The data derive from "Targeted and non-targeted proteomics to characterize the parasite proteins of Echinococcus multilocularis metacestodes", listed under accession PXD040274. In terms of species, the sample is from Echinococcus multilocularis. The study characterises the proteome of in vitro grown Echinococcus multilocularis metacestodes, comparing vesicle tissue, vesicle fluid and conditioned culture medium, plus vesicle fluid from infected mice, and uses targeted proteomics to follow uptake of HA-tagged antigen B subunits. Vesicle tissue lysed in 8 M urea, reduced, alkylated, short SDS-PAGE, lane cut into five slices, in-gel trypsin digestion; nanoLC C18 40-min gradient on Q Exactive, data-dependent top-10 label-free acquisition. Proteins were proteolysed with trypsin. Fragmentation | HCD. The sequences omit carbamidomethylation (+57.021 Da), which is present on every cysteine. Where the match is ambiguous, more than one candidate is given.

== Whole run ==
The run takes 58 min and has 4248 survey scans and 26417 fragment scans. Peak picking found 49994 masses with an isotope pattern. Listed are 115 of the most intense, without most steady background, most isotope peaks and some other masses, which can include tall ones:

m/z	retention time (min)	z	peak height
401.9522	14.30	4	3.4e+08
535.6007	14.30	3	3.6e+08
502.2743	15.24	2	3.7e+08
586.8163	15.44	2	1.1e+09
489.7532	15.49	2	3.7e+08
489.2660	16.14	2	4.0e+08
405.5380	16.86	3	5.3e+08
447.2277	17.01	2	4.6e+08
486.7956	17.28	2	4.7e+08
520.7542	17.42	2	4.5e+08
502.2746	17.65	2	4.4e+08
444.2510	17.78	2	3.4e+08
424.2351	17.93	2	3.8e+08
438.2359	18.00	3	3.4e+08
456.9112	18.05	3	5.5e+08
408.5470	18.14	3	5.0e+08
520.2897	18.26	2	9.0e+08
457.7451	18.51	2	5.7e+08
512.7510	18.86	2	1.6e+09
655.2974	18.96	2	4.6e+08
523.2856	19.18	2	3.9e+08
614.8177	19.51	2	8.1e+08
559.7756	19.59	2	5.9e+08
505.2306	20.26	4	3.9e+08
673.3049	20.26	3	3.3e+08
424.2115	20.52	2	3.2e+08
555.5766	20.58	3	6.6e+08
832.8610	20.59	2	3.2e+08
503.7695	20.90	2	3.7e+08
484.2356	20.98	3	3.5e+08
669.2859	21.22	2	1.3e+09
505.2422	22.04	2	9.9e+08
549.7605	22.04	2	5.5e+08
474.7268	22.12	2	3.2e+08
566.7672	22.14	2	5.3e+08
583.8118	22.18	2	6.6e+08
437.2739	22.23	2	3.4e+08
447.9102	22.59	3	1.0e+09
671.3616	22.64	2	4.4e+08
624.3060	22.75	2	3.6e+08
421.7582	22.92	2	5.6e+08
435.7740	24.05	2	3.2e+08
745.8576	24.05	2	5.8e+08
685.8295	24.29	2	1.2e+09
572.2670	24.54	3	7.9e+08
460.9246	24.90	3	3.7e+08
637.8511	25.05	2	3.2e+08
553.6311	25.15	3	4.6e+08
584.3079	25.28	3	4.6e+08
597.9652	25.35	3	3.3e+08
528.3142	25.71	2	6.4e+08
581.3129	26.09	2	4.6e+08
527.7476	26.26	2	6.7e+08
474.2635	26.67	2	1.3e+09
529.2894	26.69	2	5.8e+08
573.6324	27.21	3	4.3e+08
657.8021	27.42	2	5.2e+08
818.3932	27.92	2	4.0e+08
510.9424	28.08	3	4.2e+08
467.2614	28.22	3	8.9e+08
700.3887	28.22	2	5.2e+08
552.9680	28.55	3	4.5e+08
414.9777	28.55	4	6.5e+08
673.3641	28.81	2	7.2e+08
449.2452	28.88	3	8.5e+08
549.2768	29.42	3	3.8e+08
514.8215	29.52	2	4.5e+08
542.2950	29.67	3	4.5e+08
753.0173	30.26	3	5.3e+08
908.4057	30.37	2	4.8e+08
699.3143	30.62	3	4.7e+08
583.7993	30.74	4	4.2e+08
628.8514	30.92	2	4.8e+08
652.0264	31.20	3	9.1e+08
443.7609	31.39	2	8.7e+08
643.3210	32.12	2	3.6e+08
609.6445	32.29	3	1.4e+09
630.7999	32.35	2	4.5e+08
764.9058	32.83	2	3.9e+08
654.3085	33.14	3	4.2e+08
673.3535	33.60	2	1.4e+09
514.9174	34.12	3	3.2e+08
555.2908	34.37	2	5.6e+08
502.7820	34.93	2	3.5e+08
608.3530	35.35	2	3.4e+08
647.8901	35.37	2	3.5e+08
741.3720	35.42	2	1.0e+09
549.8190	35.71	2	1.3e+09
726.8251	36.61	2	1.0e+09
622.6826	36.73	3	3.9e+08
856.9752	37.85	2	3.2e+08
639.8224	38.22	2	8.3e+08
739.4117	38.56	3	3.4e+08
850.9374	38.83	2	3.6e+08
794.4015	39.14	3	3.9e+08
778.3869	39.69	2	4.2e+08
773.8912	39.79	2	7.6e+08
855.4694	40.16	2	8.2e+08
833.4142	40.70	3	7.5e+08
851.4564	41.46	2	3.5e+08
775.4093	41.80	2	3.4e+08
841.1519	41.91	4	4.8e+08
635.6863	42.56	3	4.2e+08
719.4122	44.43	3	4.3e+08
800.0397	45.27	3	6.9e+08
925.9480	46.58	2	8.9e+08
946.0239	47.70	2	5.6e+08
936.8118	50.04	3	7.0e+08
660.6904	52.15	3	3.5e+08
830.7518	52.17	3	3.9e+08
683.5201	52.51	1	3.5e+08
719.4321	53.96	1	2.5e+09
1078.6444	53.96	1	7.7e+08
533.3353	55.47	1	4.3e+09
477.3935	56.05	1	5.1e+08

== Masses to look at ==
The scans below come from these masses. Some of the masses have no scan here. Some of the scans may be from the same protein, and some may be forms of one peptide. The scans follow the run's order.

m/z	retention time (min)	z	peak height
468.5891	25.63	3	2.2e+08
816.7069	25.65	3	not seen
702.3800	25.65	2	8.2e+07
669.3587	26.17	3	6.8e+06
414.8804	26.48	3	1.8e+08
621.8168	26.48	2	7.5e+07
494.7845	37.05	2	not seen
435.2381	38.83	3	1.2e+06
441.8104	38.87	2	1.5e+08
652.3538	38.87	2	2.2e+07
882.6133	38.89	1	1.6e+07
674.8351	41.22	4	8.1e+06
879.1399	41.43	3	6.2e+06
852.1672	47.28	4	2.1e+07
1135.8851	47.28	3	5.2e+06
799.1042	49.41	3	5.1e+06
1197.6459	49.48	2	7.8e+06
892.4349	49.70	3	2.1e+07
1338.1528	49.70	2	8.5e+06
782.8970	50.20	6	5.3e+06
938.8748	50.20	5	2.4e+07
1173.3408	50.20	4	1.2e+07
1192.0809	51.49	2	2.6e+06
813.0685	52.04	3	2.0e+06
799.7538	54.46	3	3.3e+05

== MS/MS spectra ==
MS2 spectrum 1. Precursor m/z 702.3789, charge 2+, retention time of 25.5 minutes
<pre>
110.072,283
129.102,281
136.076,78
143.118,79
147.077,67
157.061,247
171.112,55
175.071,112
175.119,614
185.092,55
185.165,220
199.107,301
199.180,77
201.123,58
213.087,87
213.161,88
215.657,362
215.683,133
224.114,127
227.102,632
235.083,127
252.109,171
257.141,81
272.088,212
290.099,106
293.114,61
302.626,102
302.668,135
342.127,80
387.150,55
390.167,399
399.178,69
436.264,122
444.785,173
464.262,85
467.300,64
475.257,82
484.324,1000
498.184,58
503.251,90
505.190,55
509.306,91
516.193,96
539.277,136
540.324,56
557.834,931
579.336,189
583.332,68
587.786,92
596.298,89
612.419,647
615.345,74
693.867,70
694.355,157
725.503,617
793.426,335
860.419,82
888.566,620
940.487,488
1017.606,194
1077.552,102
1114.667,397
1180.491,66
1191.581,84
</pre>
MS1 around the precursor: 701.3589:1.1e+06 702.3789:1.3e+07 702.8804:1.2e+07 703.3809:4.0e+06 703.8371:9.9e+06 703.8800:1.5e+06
Leading candidate: SSDPEYLKPVIR
Conf.: very high
From: Beta-galactosidase (EmuJ_000741700, A0A068Y5S4)
Interpreted peaks:
ion	m/z
imm. Y	136.08
a2	147.08
b2-H2O	157.06
b2	175.07
y1	175.12
internal DP-CO	185.09
internal VI-CO	185.17
internal PE-CO	199.11
internal DP	213.09
internal VI	213.16
internal PE	227.10
b3-H2O	272.09
b3	290.10
internal EY	293.11
internal DPE	342.13
b4	387.15
internal PEY	390.17
y7++	444.79
y4-NH3	467.30
y4	484.32
b5-H2O	498.18
internal PEYL	503.25
internal DPEY	505.19
y8++	509.31
b5	516.19
y9++	557.83
y5	612.42
y10++	615.35
precursor-NH3++	693.87
y6	725.50
y7	888.57
y8	1017.61
y9	1114.67

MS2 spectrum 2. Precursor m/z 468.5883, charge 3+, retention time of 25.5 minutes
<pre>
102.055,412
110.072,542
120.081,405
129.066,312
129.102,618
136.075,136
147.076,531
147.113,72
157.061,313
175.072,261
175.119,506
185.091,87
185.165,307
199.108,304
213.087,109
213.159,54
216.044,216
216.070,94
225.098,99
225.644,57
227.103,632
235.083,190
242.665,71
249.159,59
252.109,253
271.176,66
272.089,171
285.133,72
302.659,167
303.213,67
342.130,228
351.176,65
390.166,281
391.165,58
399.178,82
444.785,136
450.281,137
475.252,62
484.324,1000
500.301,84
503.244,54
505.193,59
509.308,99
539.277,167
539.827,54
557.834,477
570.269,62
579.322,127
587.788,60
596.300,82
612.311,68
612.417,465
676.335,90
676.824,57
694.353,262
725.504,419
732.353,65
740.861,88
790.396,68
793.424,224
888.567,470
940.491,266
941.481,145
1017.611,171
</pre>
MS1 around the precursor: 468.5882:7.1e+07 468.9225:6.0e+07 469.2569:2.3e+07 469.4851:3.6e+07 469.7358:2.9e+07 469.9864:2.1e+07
Same neutral mass as scan 1, at another charge and at about the same time. The peaks in common include scan 1's y4, y5, y6, y7, y7++, y8, y8++ and y9++.
Leading candidate: SSDPEYLKPVIR
Conf.: very high
From: Beta-galactosidase (EmuJ_000741700, A0A068Y5S4)
Interpreted peaks:
ion	m/z
imm. E	102.06
imm. Y	136.08
a2	147.08
b2-H2O	157.06
b2	175.07
y1	175.12
internal DP-CO	185.09
internal VI-CO	185.17
internal PE-CO	199.11
internal DP	213.09
internal VI	213.16
internal PE	227.10
y4++	242.67
y2-NH3	271.18
b3-H2O	272.09
internal DPE	342.13
internal PEY	390.17
y7++	444.79
y4	484.32
y8-H2O++	500.30
internal DPEY	505.19
y8++	509.31
y9++	557.83
y5	612.42
y6	725.50
y7	888.57
y8	1017.61

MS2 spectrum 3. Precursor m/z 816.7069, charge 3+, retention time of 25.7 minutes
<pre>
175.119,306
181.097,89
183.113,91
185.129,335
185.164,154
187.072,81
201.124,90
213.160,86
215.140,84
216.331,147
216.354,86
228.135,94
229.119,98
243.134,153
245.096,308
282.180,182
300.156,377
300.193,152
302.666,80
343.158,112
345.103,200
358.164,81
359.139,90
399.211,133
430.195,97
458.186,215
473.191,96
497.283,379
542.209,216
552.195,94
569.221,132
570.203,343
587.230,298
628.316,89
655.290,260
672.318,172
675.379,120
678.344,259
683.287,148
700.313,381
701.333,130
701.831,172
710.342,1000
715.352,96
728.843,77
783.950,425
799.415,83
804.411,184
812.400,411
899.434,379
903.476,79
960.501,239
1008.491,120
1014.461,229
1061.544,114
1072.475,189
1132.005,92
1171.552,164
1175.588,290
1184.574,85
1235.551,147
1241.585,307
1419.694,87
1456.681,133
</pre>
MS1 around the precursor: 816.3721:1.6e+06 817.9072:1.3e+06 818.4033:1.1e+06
Leading candidate: ALDAGGTFEESQGGLDSPSTQSHR isolated at M+1
Conf.: very high
From: Exocyst complex component 2 (EmuJ_000443500, A0A068XXP7)
Interpreted peaks:
ion	m/z
y1	175.12
b2	185.13
internal GGL	228.14
b3	300.16
y3	399.21
y5	628.32
y6	715.35
y14++	728.84
y7	812.40
y8	899.43
y9	1014.46
y22++	1132.01
y11	1184.57
y12	1241.59
y14	1456.68

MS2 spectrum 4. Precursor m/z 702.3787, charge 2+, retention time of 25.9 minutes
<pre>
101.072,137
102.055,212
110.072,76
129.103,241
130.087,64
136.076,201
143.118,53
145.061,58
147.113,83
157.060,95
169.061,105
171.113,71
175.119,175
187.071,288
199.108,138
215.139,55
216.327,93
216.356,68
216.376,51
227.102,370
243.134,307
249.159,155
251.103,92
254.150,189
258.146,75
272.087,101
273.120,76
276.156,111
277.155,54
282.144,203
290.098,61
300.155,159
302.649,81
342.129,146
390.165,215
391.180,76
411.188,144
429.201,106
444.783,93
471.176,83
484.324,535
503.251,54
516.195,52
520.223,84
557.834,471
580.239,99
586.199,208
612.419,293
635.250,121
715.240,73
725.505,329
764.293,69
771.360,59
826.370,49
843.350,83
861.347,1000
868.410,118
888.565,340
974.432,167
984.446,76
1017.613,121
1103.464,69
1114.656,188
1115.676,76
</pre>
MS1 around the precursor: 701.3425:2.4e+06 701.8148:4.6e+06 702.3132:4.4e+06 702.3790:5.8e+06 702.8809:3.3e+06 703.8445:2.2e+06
The same neutral mass as scan 2, in a different charge state and at about the same time. Recurring here: scan 2's y1, y4, y5, y6, y7, y7++, y8 and y9++.
Leading candidate: SSDPEYLKPVIR
Conf.: very high
From: Beta-galactosidase (EmuJ_000741700, A0A068Y5S4)
Interpreted peaks:
ion	m/z
imm. E	102.06
imm. Y	136.08
b2-H2O	157.06
y1	175.12
b3-H2O	272.09
b3	290.10
internal DPE	342.13
internal PEY	390.17
y7++	444.78
y4	484.32
internal PEYL	503.25
b5	516.20
y9++	557.83
y5	612.42
y6	725.51
y7	888.57
y8	1017.61
y9	1114.66
Likely also present: EGLELPEDEDEK (2+), giving y1 147.11, b2 187.07, y2 276.16, b3 300.16, y3 391.18, b4 429.20, y4 520.22, y5 635.25, y6 764.29, y7 861.35, y8 974.43

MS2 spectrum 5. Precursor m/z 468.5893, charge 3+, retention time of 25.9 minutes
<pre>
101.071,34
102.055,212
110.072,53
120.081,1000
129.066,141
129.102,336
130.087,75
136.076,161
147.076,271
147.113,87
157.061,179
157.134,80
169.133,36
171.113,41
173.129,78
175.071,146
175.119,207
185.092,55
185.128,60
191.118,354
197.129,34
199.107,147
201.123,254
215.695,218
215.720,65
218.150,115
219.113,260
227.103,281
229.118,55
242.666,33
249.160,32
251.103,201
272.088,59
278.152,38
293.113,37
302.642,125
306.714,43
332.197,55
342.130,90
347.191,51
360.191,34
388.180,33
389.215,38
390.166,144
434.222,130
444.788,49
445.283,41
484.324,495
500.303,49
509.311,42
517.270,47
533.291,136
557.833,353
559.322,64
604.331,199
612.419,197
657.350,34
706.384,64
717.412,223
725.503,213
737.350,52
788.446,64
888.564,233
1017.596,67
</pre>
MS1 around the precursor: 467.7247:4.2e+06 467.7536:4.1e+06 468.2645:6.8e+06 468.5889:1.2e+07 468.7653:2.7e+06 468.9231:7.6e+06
Same neutral mass as scan 1, in a different charge state and at about the same time. Recurring here: that scan's y1, y4, y5, y6, y7, y7++, y8++ and y9++.
Leading candidate: SSDPEYLKPVIR
Conf.: very high
From: Beta-galactosidase (EmuJ_000741700, A0A068Y5S4)
Interpreted peaks:
ion	m/z
imm. E	102.06
imm. Y	136.08
a2	147.08
b2-H2O	157.06
b2	175.07
y1	175.12
y4++	242.67
b3-H2O	272.09
y5++	306.71
internal DPE	342.13
internal PEY	390.17
y7++	444.79
y4	484.32
y8-H2O++	500.30
y8++	509.31
y9++	557.83
y5	612.42
y6	725.50
y7	888.56

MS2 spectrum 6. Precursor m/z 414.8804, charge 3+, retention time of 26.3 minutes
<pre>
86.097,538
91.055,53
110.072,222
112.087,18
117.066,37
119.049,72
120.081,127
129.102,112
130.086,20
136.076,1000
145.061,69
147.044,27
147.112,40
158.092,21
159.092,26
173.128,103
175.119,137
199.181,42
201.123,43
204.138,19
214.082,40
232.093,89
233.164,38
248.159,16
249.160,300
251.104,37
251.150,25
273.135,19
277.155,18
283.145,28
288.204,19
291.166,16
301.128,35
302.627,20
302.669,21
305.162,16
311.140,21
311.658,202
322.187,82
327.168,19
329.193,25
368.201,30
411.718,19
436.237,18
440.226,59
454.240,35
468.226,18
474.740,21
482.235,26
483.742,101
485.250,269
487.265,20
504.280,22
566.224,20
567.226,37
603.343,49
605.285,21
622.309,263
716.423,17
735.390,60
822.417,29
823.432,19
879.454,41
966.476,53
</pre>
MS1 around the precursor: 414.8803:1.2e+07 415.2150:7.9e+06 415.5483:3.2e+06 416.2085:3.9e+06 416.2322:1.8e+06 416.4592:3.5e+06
Leading candidate: YISGSLHYFR
Conf.: very high
From: Beta-galactosidase (EmuJ_000741700, A0A068Y5S4)
Interpreted peaks:
ion	m/z
imm. L/I	86.10
imm. H	110.07
imm. R-NH3	112.09
internal SG-CO	117.07
imm. F	120.08
imm. Y	136.08
internal SG	145.06
y1-NH3	158.09
internal IS-CO	173.13
y1	175.12
internal IS	201.12
internal SGS-H2O	214.08
internal SGS	232.09
a2	249.16
internal LH	251.15
internal HY-CO	273.14
b2	277.16
internal YF-CO	283.15
internal HY	301.13
y2-NH3	305.16
internal YF	311.14
y4++	311.66
y2	322.19
y5++	368.20
y6++	411.72
y7++	440.23
y3-NH3	468.23
y8-H2O++	474.74
y8++	483.74
y3	485.25
y4-NH3	605.29
y4	622.31
y5	735.39
y6	822.42
y7	879.45
y8	966.48

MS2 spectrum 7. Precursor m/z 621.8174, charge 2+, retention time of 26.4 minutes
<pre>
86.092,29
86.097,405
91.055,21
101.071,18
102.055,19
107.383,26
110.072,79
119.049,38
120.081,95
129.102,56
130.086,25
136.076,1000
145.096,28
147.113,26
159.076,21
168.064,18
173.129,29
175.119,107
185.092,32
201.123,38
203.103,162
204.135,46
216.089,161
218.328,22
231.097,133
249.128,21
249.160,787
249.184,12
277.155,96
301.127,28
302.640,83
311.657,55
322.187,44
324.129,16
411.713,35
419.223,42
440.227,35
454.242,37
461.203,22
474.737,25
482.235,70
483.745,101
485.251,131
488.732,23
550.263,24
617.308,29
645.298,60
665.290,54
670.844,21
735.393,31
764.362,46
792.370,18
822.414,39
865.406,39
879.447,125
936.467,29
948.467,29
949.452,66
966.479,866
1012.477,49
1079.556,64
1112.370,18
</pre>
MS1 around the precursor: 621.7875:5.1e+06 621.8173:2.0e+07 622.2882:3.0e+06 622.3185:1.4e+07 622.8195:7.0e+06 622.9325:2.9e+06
The same neutral mass as scan 6, in a different charge state and at about the same time. Recurring here: that scan's y2, y3, y5, y6++, y7, y7++, y8 and y8++.
Leading candidate: YISGSLHYFR
Conf.: very high
From: Beta-galactosidase (EmuJ_000741700, A0A068Y5S4)
Interpreted peaks:
ion	m/z
imm. L/I	86.10
imm. H	110.07
imm. F	120.08
imm. Y	136.08
internal IS-CO	173.13
y1	175.12
internal IS	201.12
a2	249.16
b2	277.16
internal HY	301.13
y2	322.19
y6++	411.71
y7++	440.23
y8-H2O++	474.74
y8++	483.75
y3	485.25
y5	735.39
y7	879.45
y8-H2O	948.47
y8-NH3	949.45
y8	966.48
y9	1079.56
Likely also present: TEFTVDMSGAGK (2+), giving y1 147.11, y2 204.14, b2 231.10, y5 419.22, y6 550.26, y7 665.29, y8 764.36, y9 865.41, y10 1012.48

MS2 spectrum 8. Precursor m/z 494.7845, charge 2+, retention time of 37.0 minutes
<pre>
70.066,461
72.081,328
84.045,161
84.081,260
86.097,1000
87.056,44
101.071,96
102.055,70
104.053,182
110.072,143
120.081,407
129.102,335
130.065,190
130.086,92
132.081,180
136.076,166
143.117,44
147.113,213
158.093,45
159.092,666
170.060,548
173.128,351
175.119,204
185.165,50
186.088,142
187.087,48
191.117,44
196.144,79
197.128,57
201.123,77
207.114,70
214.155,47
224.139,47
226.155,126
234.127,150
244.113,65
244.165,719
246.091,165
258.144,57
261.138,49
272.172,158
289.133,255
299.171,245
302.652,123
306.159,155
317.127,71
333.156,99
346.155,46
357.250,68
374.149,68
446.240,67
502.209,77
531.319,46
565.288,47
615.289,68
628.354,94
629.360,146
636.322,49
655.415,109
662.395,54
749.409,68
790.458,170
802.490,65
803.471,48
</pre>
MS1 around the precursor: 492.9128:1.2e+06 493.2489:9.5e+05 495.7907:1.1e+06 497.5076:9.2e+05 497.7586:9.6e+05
Leading candidate: WFGQLLPK
Conf.: very high
From: Beta-galactosidase (EmuJ_000741700, A0A068Y5S4)
Interpreted peaks:
ion	m/z
imm. P	70.07
imm. Q-NH3	84.05
imm. K-NH3	84.08
imm. L/I	86.10
imm. Q	101.07
imm. F	120.08
y1-H2O	129.10
y1-NH3	130.09
y1	147.11
imm. W	159.09
y2-H2O	226.16
y2	244.17
internal GQL	299.17
a2	306.16
internal FGQ	333.16
y3	357.25
internal FGQL	446.24
b4-NH3	502.21
b5-NH3	615.29
y6	655.42
y7	802.49

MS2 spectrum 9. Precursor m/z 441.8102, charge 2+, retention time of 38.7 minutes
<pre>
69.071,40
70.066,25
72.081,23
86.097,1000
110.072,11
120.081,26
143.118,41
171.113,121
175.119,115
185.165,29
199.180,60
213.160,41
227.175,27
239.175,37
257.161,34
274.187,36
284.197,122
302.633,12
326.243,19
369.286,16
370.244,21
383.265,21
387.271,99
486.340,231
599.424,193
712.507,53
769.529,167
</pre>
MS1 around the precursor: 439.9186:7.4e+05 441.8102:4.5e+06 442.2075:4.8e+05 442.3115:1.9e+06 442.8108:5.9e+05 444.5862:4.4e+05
Leading candidate: IGLLVLVR
Conf.: very high
From: Beta-galactosidase (EmuJ_000741700, A0A068Y5S4)
Interpreted peaks:
ion	m/z
imm. V	72.08
imm. L/I	86.10
a2	143.12
b2	171.11
y1	175.12
internal LV-CO	185.17
internal LL-CO	199.18
internal LV	213.16
internal LL	227.18
y2-NH3	257.16
y2	274.19
b3	284.20
internal LLV	326.24
y3-NH3	370.24
internal GLLV	383.27
y3	387.27
y4	486.34
y5	599.42
y6	712.51
y7	769.53

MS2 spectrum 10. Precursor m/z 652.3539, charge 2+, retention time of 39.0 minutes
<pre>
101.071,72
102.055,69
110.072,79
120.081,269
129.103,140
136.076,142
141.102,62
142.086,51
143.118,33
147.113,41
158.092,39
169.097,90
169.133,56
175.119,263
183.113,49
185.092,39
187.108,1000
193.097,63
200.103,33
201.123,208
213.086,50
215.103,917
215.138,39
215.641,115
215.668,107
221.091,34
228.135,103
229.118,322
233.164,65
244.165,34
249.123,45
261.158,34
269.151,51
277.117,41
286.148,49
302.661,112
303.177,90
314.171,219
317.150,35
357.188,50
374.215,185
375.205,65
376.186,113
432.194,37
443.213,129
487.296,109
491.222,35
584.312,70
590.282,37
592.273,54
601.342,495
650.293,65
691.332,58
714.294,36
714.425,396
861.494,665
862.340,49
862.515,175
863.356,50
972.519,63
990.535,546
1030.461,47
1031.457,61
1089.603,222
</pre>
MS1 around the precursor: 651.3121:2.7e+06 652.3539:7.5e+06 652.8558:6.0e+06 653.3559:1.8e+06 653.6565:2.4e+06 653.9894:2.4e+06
Leading candidate: DVVEFINLAQR
Conf.: very high
From: Beta-galactosidase (EmuJ_000741700, A0A068Y5S4)
Interpreted peaks:
ion	m/z
imm. Q	101.07
imm. E	102.06
imm. F	120.08
y1-NH3	158.09
y1	175.12
a2	187.11
internal AQ	200.10
internal VE-CO	201.12
b2	215.10
internal IN	228.14
internal VE	229.12
internal FI-CO	233.16
internal EF-CO	249.12
internal FI	261.16
internal EF	277.12
y2-NH3	286.15
y2	303.18
b3	314.17
y3-NH3	357.19
y3	374.22
internal FIN	375.21
internal VEF	376.19
b4	443.21
y4	487.30
y5-NH3	584.31
b5	590.28
y5	601.34
y6	714.43
y7	861.49
y8-H2O	972.52
y8	990.54
y9	1089.60

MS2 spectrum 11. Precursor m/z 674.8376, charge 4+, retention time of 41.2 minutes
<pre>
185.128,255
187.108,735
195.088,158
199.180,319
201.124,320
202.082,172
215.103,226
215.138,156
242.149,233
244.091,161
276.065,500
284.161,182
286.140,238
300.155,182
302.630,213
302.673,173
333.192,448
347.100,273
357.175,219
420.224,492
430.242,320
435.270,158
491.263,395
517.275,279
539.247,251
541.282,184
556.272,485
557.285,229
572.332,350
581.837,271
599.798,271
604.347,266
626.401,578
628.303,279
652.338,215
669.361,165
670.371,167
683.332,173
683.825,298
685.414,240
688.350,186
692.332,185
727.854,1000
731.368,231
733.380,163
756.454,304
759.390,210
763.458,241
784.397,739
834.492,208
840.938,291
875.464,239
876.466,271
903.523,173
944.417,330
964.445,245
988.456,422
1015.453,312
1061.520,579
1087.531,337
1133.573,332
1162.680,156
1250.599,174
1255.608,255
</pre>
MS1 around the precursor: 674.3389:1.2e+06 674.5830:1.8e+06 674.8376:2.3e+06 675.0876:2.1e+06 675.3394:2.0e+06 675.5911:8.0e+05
Leading candidate: VAAANELCDALIAQGHGEAAEIASWK isolated at M+1
Conf.: high
From: Spectrin beta chain (EmuJ_000849000, A0A068YF82)
Interpreted peaks:
ion	m/z
internal AL	185.13
internal GH	195.09
b3	242.15
internal NE	244.09
internal CD	276.07
internal DAL	300.16
y5++	302.67
y2	333.19
internal CDA	347.10
internal NEL	357.18
y3	420.22
y4	491.26
b6-NH3	539.25
b6	556.27
y11++	599.80
y5	604.35
y12++	628.30
b7-NH3	652.34
b7	669.36
y13-H2O++	683.33
y13-NH3++	683.83
y13++	692.33
y14++	727.85
y6	733.38
y15++	784.40
y16++	840.94
y8	875.46
y17++	876.47
b9	944.42
b10	1015.45
y10	1061.52
y12	1255.61

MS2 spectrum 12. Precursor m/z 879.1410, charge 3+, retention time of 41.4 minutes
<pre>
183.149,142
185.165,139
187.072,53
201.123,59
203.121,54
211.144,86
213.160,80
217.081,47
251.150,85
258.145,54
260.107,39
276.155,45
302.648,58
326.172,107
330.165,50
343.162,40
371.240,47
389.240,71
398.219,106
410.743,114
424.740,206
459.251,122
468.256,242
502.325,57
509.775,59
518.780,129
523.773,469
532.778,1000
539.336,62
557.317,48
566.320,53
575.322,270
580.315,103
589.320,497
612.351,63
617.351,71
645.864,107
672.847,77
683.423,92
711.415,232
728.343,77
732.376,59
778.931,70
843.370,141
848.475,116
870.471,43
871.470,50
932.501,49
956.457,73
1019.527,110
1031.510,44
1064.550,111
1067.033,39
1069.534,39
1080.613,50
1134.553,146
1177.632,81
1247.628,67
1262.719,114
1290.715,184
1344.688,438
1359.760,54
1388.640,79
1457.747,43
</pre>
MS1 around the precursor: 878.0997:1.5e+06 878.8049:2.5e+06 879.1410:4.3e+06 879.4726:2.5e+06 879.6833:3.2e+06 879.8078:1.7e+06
Leading candidate: VRELNVHSEILPLDSSLDDILEK isolated at M+1
Conf.: high
From: GMP synthase (glutamine-hydrolyzing) (EmuJ_001198000, A0A068XUU5)
Interpreted peaks:
ion	m/z
internal LP-CO	183.15
internal SL	201.12
internal LP	211.14
internal SE	217.08
y2-H2O	258.15
y2	276.16
internal PLD	326.17
internal SEI	330.17
y3	389.24
b7++	424.74
b8-H2O++	459.25
b8++	468.26
y4	502.33
b9-H2O++	523.77
b9++	532.78
b10-H2O++	580.32
b10++	589.32
b5	612.35
y5	617.35
b11++	645.86
y12++	672.85
a6	683.42
b6	711.42
y6	732.38
b7	848.48
y8	932.50
y9	1019.53
b9	1064.55
y10	1134.55
b10	1177.63
y11	1247.63
a11	1262.72
b11	1290.72
y12	1344.69

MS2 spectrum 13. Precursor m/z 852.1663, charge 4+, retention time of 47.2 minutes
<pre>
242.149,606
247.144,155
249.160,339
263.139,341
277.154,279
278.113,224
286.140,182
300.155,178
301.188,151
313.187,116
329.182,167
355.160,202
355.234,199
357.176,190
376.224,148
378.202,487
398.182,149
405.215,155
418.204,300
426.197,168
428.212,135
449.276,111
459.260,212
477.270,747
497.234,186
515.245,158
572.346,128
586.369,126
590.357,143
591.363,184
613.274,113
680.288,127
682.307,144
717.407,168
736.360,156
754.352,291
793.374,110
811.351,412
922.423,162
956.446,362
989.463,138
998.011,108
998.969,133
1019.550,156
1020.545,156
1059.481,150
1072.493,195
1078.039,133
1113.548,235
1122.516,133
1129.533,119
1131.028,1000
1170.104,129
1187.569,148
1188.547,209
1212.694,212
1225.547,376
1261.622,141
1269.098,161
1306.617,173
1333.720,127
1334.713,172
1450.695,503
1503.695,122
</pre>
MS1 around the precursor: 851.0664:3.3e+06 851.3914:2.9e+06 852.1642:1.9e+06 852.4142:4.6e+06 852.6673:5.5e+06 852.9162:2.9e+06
Leading candidate: SAGLDAIQIYIPWNFHEPKPGDYLFDNER
Conf.: high
From: Beta-galactosidase (EmuJ_000741700, A0A068Y5S4)
Interpreted peaks:
ion	m/z
internal AGL	242.15
internal GLD	286.14
internal LDA	300.16
a4	301.19
internal AIQ	313.19
b4	329.18
internal IQI	355.23
internal AGLD	357.18
internal PWN	398.18
internal QIY	405.22
y3	418.20
b5-H2O	426.20
internal DAIQ	428.21
b6-H2O	497.23
b6	515.25
y10++	613.27
internal PWNFH	682.31
y18+++	754.35
internal PWNFHE	811.35
y7	956.45
y16++	989.46
y18-NH3++	1122.52
y18++	1131.03
y19++	1187.57
y10	1225.55
y20++	1269.10
y12	1450.70

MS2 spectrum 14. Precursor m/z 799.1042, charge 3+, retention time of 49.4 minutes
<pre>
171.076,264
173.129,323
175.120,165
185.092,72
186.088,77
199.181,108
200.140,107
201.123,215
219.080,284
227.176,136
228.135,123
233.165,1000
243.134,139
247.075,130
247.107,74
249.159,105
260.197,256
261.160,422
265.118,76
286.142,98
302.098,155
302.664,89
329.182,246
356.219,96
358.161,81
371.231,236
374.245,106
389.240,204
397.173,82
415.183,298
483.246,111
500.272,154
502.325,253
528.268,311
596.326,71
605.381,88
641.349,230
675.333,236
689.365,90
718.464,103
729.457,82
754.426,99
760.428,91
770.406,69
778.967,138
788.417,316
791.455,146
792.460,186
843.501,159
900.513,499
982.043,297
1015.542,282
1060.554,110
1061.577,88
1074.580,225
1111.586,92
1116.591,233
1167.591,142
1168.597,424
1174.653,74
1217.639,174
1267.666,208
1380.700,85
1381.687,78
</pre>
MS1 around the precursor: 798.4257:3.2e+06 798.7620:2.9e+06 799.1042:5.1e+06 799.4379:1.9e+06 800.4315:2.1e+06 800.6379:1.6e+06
Leading candidate: FILGDEIILYTTDGNNIIELK isolated at M+1
Conf.: high
From: Beta-galactosidase (EmuJ_000741700, A0A068Y5S4)
Interpreted peaks:
ion	m/z
internal IL-CO	199.18
internal NI-CO	200.14
internal IL	227.18
internal NI	228.14
a2	233.17
internal EI	243.13
internal YT-H2O	247.11
y2	260.20
b2	261.16
internal YT	265.12
internal LGD	286.14
internal GDE	302.10
y6-H2O++	356.22
internal DEI	358.16
y3-H2O	371.23
b3	374.25
y3	389.24
internal LGDE	415.18
y4	502.33
b6	675.33
y6	729.46
a7	760.43
b7-H2O	770.41
b7	788.42
y7	843.50
y8	900.51
y9	1015.54
y10	1116.59
y11	1217.64
y12	1380.70

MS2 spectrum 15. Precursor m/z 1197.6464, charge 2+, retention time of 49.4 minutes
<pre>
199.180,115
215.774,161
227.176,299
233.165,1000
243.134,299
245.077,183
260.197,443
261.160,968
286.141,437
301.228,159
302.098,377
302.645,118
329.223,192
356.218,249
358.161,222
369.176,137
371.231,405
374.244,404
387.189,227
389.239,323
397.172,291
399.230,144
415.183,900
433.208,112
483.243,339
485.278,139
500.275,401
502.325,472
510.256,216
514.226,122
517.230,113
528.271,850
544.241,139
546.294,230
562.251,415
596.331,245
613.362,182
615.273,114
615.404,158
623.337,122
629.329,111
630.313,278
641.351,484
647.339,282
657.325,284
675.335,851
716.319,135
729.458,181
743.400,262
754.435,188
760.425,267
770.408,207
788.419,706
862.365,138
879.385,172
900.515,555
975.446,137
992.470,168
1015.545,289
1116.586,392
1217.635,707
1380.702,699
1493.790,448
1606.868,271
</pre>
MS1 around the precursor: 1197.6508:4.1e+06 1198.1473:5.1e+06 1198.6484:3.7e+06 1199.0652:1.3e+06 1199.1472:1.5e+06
Leading candidate: FILGDEIILYTTDGNNIIELK
Conf.: very high
From: Beta-galactosidase (EmuJ_000741700, A0A068Y5S4)
Interpreted peaks:
ion	m/z
internal IL-CO	199.18
internal IL	227.18
a2	233.17
internal EI	243.13
internal DE	245.08
y2	260.20
b2	261.16
internal LGD	286.14
internal GDE	302.10
internal EII	356.22
internal DEI	358.16
y3-H2O	371.23
b3	374.24
y3	389.24
internal LGDE	415.18
y4	502.33
b5	546.29
y5	615.40
a6	647.34
b6-H2O	657.33
b6	675.34
y6	729.46
a7	760.43
b7-H2O	770.41
b7	788.42
y8	900.52
y9	1015.55
y10	1116.59
y11	1217.64
y12	1380.70
y13	1493.79
y14	1606.87

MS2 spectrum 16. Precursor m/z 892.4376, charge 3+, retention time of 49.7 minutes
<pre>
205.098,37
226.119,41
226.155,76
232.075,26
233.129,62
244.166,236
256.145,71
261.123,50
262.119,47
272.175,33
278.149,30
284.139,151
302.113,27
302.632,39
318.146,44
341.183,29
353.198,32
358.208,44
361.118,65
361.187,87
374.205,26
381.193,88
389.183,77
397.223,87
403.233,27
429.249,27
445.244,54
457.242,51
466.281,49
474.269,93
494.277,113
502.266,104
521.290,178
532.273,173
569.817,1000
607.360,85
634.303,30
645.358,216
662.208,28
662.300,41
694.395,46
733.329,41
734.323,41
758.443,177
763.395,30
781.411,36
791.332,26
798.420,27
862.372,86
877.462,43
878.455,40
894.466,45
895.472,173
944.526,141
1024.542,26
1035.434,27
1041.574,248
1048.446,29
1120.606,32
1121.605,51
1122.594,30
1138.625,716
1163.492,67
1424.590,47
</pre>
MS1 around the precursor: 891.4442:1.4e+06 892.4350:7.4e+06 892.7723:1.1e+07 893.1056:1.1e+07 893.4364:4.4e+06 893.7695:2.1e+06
Leading candidate: AGPYICAEWDFGGLPPWLLSSNPK
Conf.: very high
From: Beta-galactosidase (EmuJ_000741700, A0A068Y5S4)
Interpreted peaks:
ion	m/z
internal FG	205.10
b3	226.12
y2-H2O	226.16
internal CA	232.08
internal PY-CO	233.13
y2	244.17
internal PW-CO	256.15
internal PY	261.12
internal FGG	262.12
internal PW	284.14
internal WD	302.11
internal GPY	318.15
y3-NH3	341.18
y3	358.21
internal CAE	361.12
a4	361.19
internal PYI	374.21
internal PPW	381.19
b4	389.18
internal PWL	397.22
y4	445.24
a5	474.27
internal LPPW	494.28
b5	502.27
y9++	521.29
y5	532.27
y10++	569.82
internal PPWLL	607.36
a6	634.30
y6	645.36
b6	662.30
internal PPWLLS	694.40
b7	733.33
internal PYICAE	734.32
y7	758.44
b8	862.37
y8	944.53
y9-NH3	1024.54
y9	1041.57
b9	1048.45
y10-H2O	1120.61
y10-NH3	1121.61
y10	1138.63
b10	1163.49
b13	1424.59

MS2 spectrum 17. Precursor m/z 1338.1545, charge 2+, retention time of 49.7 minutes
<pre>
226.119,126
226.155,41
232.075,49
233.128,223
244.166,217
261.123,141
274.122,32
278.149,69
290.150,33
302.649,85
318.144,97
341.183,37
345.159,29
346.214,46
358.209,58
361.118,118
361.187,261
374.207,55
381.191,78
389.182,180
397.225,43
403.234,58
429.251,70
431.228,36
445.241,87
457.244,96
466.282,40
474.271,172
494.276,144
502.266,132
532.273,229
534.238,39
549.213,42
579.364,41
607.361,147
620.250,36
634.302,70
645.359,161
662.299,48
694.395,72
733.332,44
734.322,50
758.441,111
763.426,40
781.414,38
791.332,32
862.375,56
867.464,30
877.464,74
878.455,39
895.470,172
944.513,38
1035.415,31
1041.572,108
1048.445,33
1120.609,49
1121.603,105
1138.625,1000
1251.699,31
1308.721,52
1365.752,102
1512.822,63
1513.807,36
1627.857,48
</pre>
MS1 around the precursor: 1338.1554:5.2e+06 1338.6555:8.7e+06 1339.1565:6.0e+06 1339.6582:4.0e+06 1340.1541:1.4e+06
The same neutral mass as scan 16, at another charge and at about the same time. The peaks in common include scan 16's y3, y4, y5, y6, y7, y8, y9 and y10.
Leading candidate: AGPYICAEWDFGGLPPWLLSSNPK
Conf.: very high
From: Beta-galactosidase (EmuJ_000741700, A0A068Y5S4)
Interpreted peaks:
ion	m/z
b3	226.12
y2-H2O	226.16
internal CA	232.08
internal PY-CO	233.13
y2	244.17
internal PY	261.12
internal IC	274.12
internal GPY	318.14
y3-NH3	341.18
internal ICA	345.16
y3	358.21
internal CAE	361.12
a4	361.19
internal PYI	374.21
internal PPW	381.19
b4	389.18
internal PWL	397.23
internal GPYI	431.23
y4	445.24
a5	474.27
internal LPPW	494.28
b5	502.27
y5	532.27
internal PYIC	534.24
internal PPWLL	607.36
a6	634.30
y6	645.36
b6	662.30
internal PPWLLS	694.40
b7	733.33
internal PYICAE	734.32
y7	758.44
b8	862.38
y8	944.51
y9	1041.57
y10-H2O	1120.61
y10-NH3	1121.60
y10	1138.63
y11	1251.70
y12	1308.72
y13	1365.75
y14	1512.82
y15	1627.86

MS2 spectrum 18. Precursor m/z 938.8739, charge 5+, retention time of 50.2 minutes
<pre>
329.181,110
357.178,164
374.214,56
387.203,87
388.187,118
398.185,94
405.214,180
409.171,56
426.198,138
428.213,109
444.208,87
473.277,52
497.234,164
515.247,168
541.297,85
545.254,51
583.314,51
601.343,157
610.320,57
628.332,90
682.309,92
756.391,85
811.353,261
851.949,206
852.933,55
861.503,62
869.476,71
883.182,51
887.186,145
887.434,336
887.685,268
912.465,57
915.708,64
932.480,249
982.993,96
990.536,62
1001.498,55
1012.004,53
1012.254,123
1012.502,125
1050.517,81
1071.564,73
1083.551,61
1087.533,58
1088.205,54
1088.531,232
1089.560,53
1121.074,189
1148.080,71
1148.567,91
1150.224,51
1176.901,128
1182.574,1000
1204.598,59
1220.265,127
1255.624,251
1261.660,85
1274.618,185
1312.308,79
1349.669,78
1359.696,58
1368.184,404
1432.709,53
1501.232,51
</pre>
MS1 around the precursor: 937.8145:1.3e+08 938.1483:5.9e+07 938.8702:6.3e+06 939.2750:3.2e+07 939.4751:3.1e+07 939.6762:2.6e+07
Relative to scan 13, this peptide measures about 1284.70 Da heavier. Recurring here: that scan's b4 and b6. Moved by the same mass, divided by the ion's charge: that scan's y10++ to 1255.62 (y21++ here), y18+++ to 1182.57 (y29+++ here).
Leading candidate: SAGLDAIQIYIPWNFHEPKPGDYLFDNERDVVEFINLAQR
Conf.: very high
From: Beta-galactosidase (EmuJ_000741700, A0A068Y5S4)
Interpreted peaks:
ion	m/z
b4	329.18
internal AGLD	357.18
y3	374.21
internal PWN	398.19
internal QIY	405.21
b5-H2O	426.20
internal DAIQ	428.21
b5	444.21
b6-H2O	497.23
b6	515.25
internal PWNF	545.25
y5	601.34
b7-H2O	610.32
b7	628.33
internal PWNFH	682.31
b8	756.39
internal PWNFHE	811.35
y14++	851.95
y7	861.50
b9	869.48
y23+++	912.47
y16++	982.99
y8	990.54
y27+++	1088.21
y18++	1121.07
y28+++	1150.22
y29+++	1182.57
y30+++	1220.27
y21++	1255.62
y31+++	1274.62
y32+++	1312.31
y23-NH3++	1359.70
y23++	1368.18
y24++	1432.71
y25++	1501.23

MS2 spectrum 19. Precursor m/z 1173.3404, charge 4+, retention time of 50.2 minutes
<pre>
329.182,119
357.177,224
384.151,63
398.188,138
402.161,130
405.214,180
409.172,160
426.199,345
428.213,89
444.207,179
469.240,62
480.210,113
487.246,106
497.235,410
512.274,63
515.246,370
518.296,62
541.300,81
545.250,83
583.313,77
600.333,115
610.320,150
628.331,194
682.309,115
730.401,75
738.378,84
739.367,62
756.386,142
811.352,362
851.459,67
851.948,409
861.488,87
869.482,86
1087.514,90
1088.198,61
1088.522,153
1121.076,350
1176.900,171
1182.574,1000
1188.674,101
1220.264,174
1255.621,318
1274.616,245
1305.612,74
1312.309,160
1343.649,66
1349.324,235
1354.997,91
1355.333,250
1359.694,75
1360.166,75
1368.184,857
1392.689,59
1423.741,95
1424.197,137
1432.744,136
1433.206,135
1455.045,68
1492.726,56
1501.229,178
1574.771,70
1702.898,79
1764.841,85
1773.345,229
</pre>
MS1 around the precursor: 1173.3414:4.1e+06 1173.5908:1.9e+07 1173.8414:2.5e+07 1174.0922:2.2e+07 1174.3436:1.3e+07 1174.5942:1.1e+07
Same neutral mass as scan 18, at another charge and at about the same time. The peaks in common include scan 18's y21++, y23++, y25++, y27+++, y29+++, y30+++, y31+++ and y32+++.
Leading candidate: SAGLDAIQIYIPWNFHEPKPGDYLFDNERDVVEFINLAQR
Conf.: high
From: Beta-galactosidase (EmuJ_000741700, A0A068Y5S4)
Interpreted peaks:
ion	m/z
b4	329.18
internal AGLD	357.18
internal QIY	405.21
b5-H2O	426.20
internal DAIQ	428.21
b5	444.21
a6	487.25
b6-H2O	497.24
b6	515.25
internal IQIY	518.30
internal PWNF	545.25
a7	600.33
b7-H2O	610.32
b7	628.33
internal PWNFH	682.31
y12++	730.40
b8-H2O	738.38
b8-NH3	739.37
b8	756.39
internal PWNFHE	811.35
b9-H2O	851.46
y14++	851.95
y7	861.49
b9	869.48
y27+++	1088.20
y18++	1121.08
y29+++	1182.57
y10	1188.67
y30+++	1220.26
y21++	1255.62
y31+++	1274.62
y32+++	1312.31
y33+++	1355.00
y33+++ 13C	1355.33
y23-NH3++	1359.69
y23++	1368.18
y34+++	1392.69
y24-NH3++	1424.20
y25-NH3++	1492.73
y25++	1501.23
y26++	1574.77
y14	1702.90
y29-NH3++	1764.84
y29++	1773.35

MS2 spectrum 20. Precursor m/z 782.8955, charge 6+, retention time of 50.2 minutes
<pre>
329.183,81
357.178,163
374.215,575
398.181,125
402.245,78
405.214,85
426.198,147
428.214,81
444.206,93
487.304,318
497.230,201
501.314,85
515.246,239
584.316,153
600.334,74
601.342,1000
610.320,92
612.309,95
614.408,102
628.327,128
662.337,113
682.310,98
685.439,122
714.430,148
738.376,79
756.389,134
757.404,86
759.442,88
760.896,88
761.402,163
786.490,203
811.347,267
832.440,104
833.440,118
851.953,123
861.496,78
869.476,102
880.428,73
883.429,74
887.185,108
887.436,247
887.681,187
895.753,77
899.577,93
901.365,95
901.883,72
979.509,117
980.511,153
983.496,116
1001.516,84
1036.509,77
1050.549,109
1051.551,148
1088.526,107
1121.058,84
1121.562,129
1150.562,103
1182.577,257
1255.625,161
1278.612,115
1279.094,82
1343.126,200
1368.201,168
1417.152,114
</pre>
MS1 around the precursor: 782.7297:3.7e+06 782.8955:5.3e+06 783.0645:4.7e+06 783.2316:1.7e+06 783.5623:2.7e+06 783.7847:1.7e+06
Leading candidate: SAGLDAIQIYIPWNFHEPKPGDYLFDNERDVVEFINLAQR isolated at M+2
Conf.: moderate
Lower-ranked matches: SAGLDAIQIYIPWN(deam)FHEPKPGDYLFDNERDVVEFINLAQR isolated at M+1 - very low
From: Beta-galactosidase (EmuJ_000741700, A0A068Y5S4)
Interpreted peaks under the best match:
ion	m/z
b4	329.18
internal AGLD	357.18
y3	374.22
internal PWN	398.18
internal QIY	405.21
b5-H2O	426.20
internal DAIQ	428.21
b5	444.21
y4	487.30
b6-H2O	497.23
b6	515.25
y5-NH3	584.32
a7	600.33
y5	601.34
b7-H2O	610.32
b7	628.33
internal PWNFH	682.31
y6	714.43
b8-H2O	738.38
b8	756.39
y14++	851.95
y7	861.50
b9	869.48
y18++	1121.06
y18++ 13C	1121.56
y29+++	1182.58
y21++	1255.63
y23++	1368.20

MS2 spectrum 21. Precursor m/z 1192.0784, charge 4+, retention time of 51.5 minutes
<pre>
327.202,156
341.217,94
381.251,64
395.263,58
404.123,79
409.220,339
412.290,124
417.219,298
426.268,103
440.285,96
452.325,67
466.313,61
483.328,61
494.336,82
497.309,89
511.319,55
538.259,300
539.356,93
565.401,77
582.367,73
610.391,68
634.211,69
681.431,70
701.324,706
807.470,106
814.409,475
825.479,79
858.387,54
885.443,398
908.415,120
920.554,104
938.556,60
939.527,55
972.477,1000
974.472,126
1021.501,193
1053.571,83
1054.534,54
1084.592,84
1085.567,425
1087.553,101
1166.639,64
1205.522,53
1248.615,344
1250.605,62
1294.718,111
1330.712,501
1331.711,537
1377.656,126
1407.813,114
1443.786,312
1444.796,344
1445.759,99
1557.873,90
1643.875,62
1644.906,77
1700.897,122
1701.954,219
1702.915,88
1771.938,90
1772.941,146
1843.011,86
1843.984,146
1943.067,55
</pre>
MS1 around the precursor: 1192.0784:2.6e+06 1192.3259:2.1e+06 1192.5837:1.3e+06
Leading candidate: LKPLIYQN(deam)GGPIIMIQLENEYGSYFTCDQEYLSALYEYAR isolated at M+1
Conf.: low
Lower-ranked matches: LKPLIYQNGGPIIMIQLEN(deam)EYGSYFTCDQEYLSALYEYAR isolated at M+1 - very low; LKPLIYQNGGPIIMIQLENEYGSYFTCDQEYLSALYEYAR isolated at M+2 - very low; LKPLIYQNGGPIIMIQ(deam)LENEYGSYFTCDQEYLSALYEYAR isolated at M+1 - very low
From: Beta-galactosidase (EmuJ_000741700, A0A068Y5S4), if the peptide is right
Interpreted peaks under the best match:
ion	m/z
internal GPII	381.25
internal CDQ	404.12
y3	409.22
b4	452.33
y4	538.26
b5	565.40
y5	701.32
y6	814.41
y7	885.44
b17-H2O++	938.56
y8	972.48
y9	1085.57
y10	1248.62
y11	1377.66

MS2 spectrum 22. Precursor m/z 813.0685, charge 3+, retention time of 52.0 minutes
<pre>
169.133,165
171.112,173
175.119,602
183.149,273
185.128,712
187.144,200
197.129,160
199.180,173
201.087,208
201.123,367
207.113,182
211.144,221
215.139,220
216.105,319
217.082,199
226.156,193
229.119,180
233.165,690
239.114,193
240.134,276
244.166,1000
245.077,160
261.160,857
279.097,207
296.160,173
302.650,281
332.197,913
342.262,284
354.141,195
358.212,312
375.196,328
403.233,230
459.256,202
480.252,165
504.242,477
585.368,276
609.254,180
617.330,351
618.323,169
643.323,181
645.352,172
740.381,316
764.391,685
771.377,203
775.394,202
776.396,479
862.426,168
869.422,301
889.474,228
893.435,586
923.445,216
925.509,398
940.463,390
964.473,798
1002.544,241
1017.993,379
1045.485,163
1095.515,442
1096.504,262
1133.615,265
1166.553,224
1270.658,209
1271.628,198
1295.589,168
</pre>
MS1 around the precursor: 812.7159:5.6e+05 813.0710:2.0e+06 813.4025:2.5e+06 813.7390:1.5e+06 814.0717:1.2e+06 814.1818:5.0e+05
Leading candidate: LFAAPPTTTLEEAMAEFLEAER
Conf.: very high
From: Regulator of microtubule dynamics protein (EmuJ_000197450, A0A087W0V1)
Interpreted peaks:
ion	m/z
y1	175.12
a2	233.17
internal AAP	240.13
b2	261.16
internal PPT	296.16
b3	332.20
y3	375.20
b4	403.23
y4	504.24
y5	617.33
y6	764.39
y7	893.44
y8	964.47
y18++	1017.99
y9	1095.52
y10	1166.55
y11	1295.59
Likely also present: IAYDEGWMAEHMLIMSVTNPK (3+), giving b2 185.13, y2 244.17, y4 459.26, y6 645.35, y7 776.40, y8 889.47, y11 1270.66

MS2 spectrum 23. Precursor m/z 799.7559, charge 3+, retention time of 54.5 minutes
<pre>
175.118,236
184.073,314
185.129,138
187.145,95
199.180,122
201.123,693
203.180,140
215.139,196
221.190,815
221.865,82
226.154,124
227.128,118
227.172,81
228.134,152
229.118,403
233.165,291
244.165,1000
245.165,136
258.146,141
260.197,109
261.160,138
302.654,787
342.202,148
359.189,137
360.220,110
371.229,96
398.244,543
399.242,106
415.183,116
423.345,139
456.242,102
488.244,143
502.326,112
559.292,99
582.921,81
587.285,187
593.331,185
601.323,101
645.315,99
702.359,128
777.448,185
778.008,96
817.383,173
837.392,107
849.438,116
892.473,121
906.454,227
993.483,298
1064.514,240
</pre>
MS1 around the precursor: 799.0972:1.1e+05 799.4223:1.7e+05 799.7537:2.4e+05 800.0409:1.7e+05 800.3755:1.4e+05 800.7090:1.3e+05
Leading candidate: no reliable match
Several fragments fit a peptide of similar m/z: DLINMLFSTALLASGFTLEDPK (3+), giving b2 229.12, y2 244.17, b3 342.20, b4 456.24, b5 587.29, y5 601.32, y7 849.44, y8 906.45, y9 993.48

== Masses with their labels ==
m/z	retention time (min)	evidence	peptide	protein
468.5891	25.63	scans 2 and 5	SSDPEYLKPVIR	Beta-galactosidase (A0A068Y5S4)
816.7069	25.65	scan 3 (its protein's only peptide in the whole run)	ALDAGGTFEESQGGLDSPSTQSHR isolated at M+1	Exocyst complex component 2 (A0A068XXP7) (rests on one peptide)
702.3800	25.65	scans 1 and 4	SSDPEYLKPVIR	Beta-galactosidase (A0A068Y5S4)
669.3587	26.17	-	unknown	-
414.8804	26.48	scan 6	YISGSLHYFR	Beta-galactosidase (A0A068Y5S4)
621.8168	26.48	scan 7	YISGSLHYFR	Beta-galactosidase (A0A068Y5S4)
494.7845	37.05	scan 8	WFGQLLPK	Beta-galactosidase (A0A068Y5S4)
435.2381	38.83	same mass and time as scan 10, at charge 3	DVVEFINLAQR	Beta-galactosidase (A0A068Y5S4)
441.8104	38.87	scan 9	IGLLVLVR	Beta-galactosidase (A0A068Y5S4)
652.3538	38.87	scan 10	DVVEFINLAQR	Beta-galactosidase (A0A068Y5S4)
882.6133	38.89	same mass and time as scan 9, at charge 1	IGLLVLVR	Beta-galactosidase (A0A068Y5S4)
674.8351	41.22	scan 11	VAAANELCDALIAQGHGEAAEIASWK isolated at M+1	Spectrin beta chain (A0A068YF82)
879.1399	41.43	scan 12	VRELNVHSEILPLDSSLDDILEK isolated at M+1	GMP synthase (glutamine-hydrolyzing) (A0A068XUU5)
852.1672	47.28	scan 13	SAGLDAIQIYIPWNFHEPKPGDYLFDNER	Beta-galactosidase (A0A068Y5S4)
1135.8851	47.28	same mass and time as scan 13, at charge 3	SAGLDAIQIYIPWNFHEPKPGDYLFDNER	Beta-galactosidase (A0A068Y5S4)
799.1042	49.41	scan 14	FILGDEIILYTTDGNNIIELK isolated at M+1	Beta-galactosidase (A0A068Y5S4)
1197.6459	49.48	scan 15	FILGDEIILYTTDGNNIIELK	Beta-galactosidase (A0A068Y5S4)
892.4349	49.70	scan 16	AGPYICAEWDFGGLPPWLLSSNPK	Beta-galactosidase (A0A068Y5S4)
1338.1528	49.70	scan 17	AGPYICAEWDFGGLPPWLLSSNPK	Beta-galactosidase (A0A068Y5S4)
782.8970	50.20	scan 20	SAGLDAIQIYIPWNFHEPKPGDYLFDNERDVVEFINLAQR isolated at M+2 (uncertain)	Beta-galactosidase (A0A068Y5S4)
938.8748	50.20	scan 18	SAGLDAIQIYIPWNFHEPKPGDYLFDNERDVVEFINLAQR	Beta-galactosidase (A0A068Y5S4)
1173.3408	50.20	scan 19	SAGLDAIQIYIPWNFHEPKPGDYLFDNERDVVEFINLAQR	Beta-galactosidase (A0A068Y5S4)
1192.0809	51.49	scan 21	LKPLIYQN(deam)GGPIIMIQLENEYGSYFTCDQEYLSALYEYAR isolated at M+1 (only a guess)	Beta-galactosidase (A0A068Y5S4), if the peptide is right
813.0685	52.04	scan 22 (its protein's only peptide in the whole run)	LFAAPPTTTLEEAMAEFLEAER	Regulator of microtubule dynamics protein (A0A087W0V1) (rests on one peptide)
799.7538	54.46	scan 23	unknown	-

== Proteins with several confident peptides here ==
- Scans 1, 2, 4, 5, 6, 7, 8, 9, 10, 13, 14, 15, 16, 17, 18, 19 and 20: 9 peptides of Beta-galactosidase (EmuJ_000741700, A0A068Y5S4). These scans cover residues 94-103, 118-189, 194-213 and 254-274 of its 679 residues. Scan 21 may belong here too.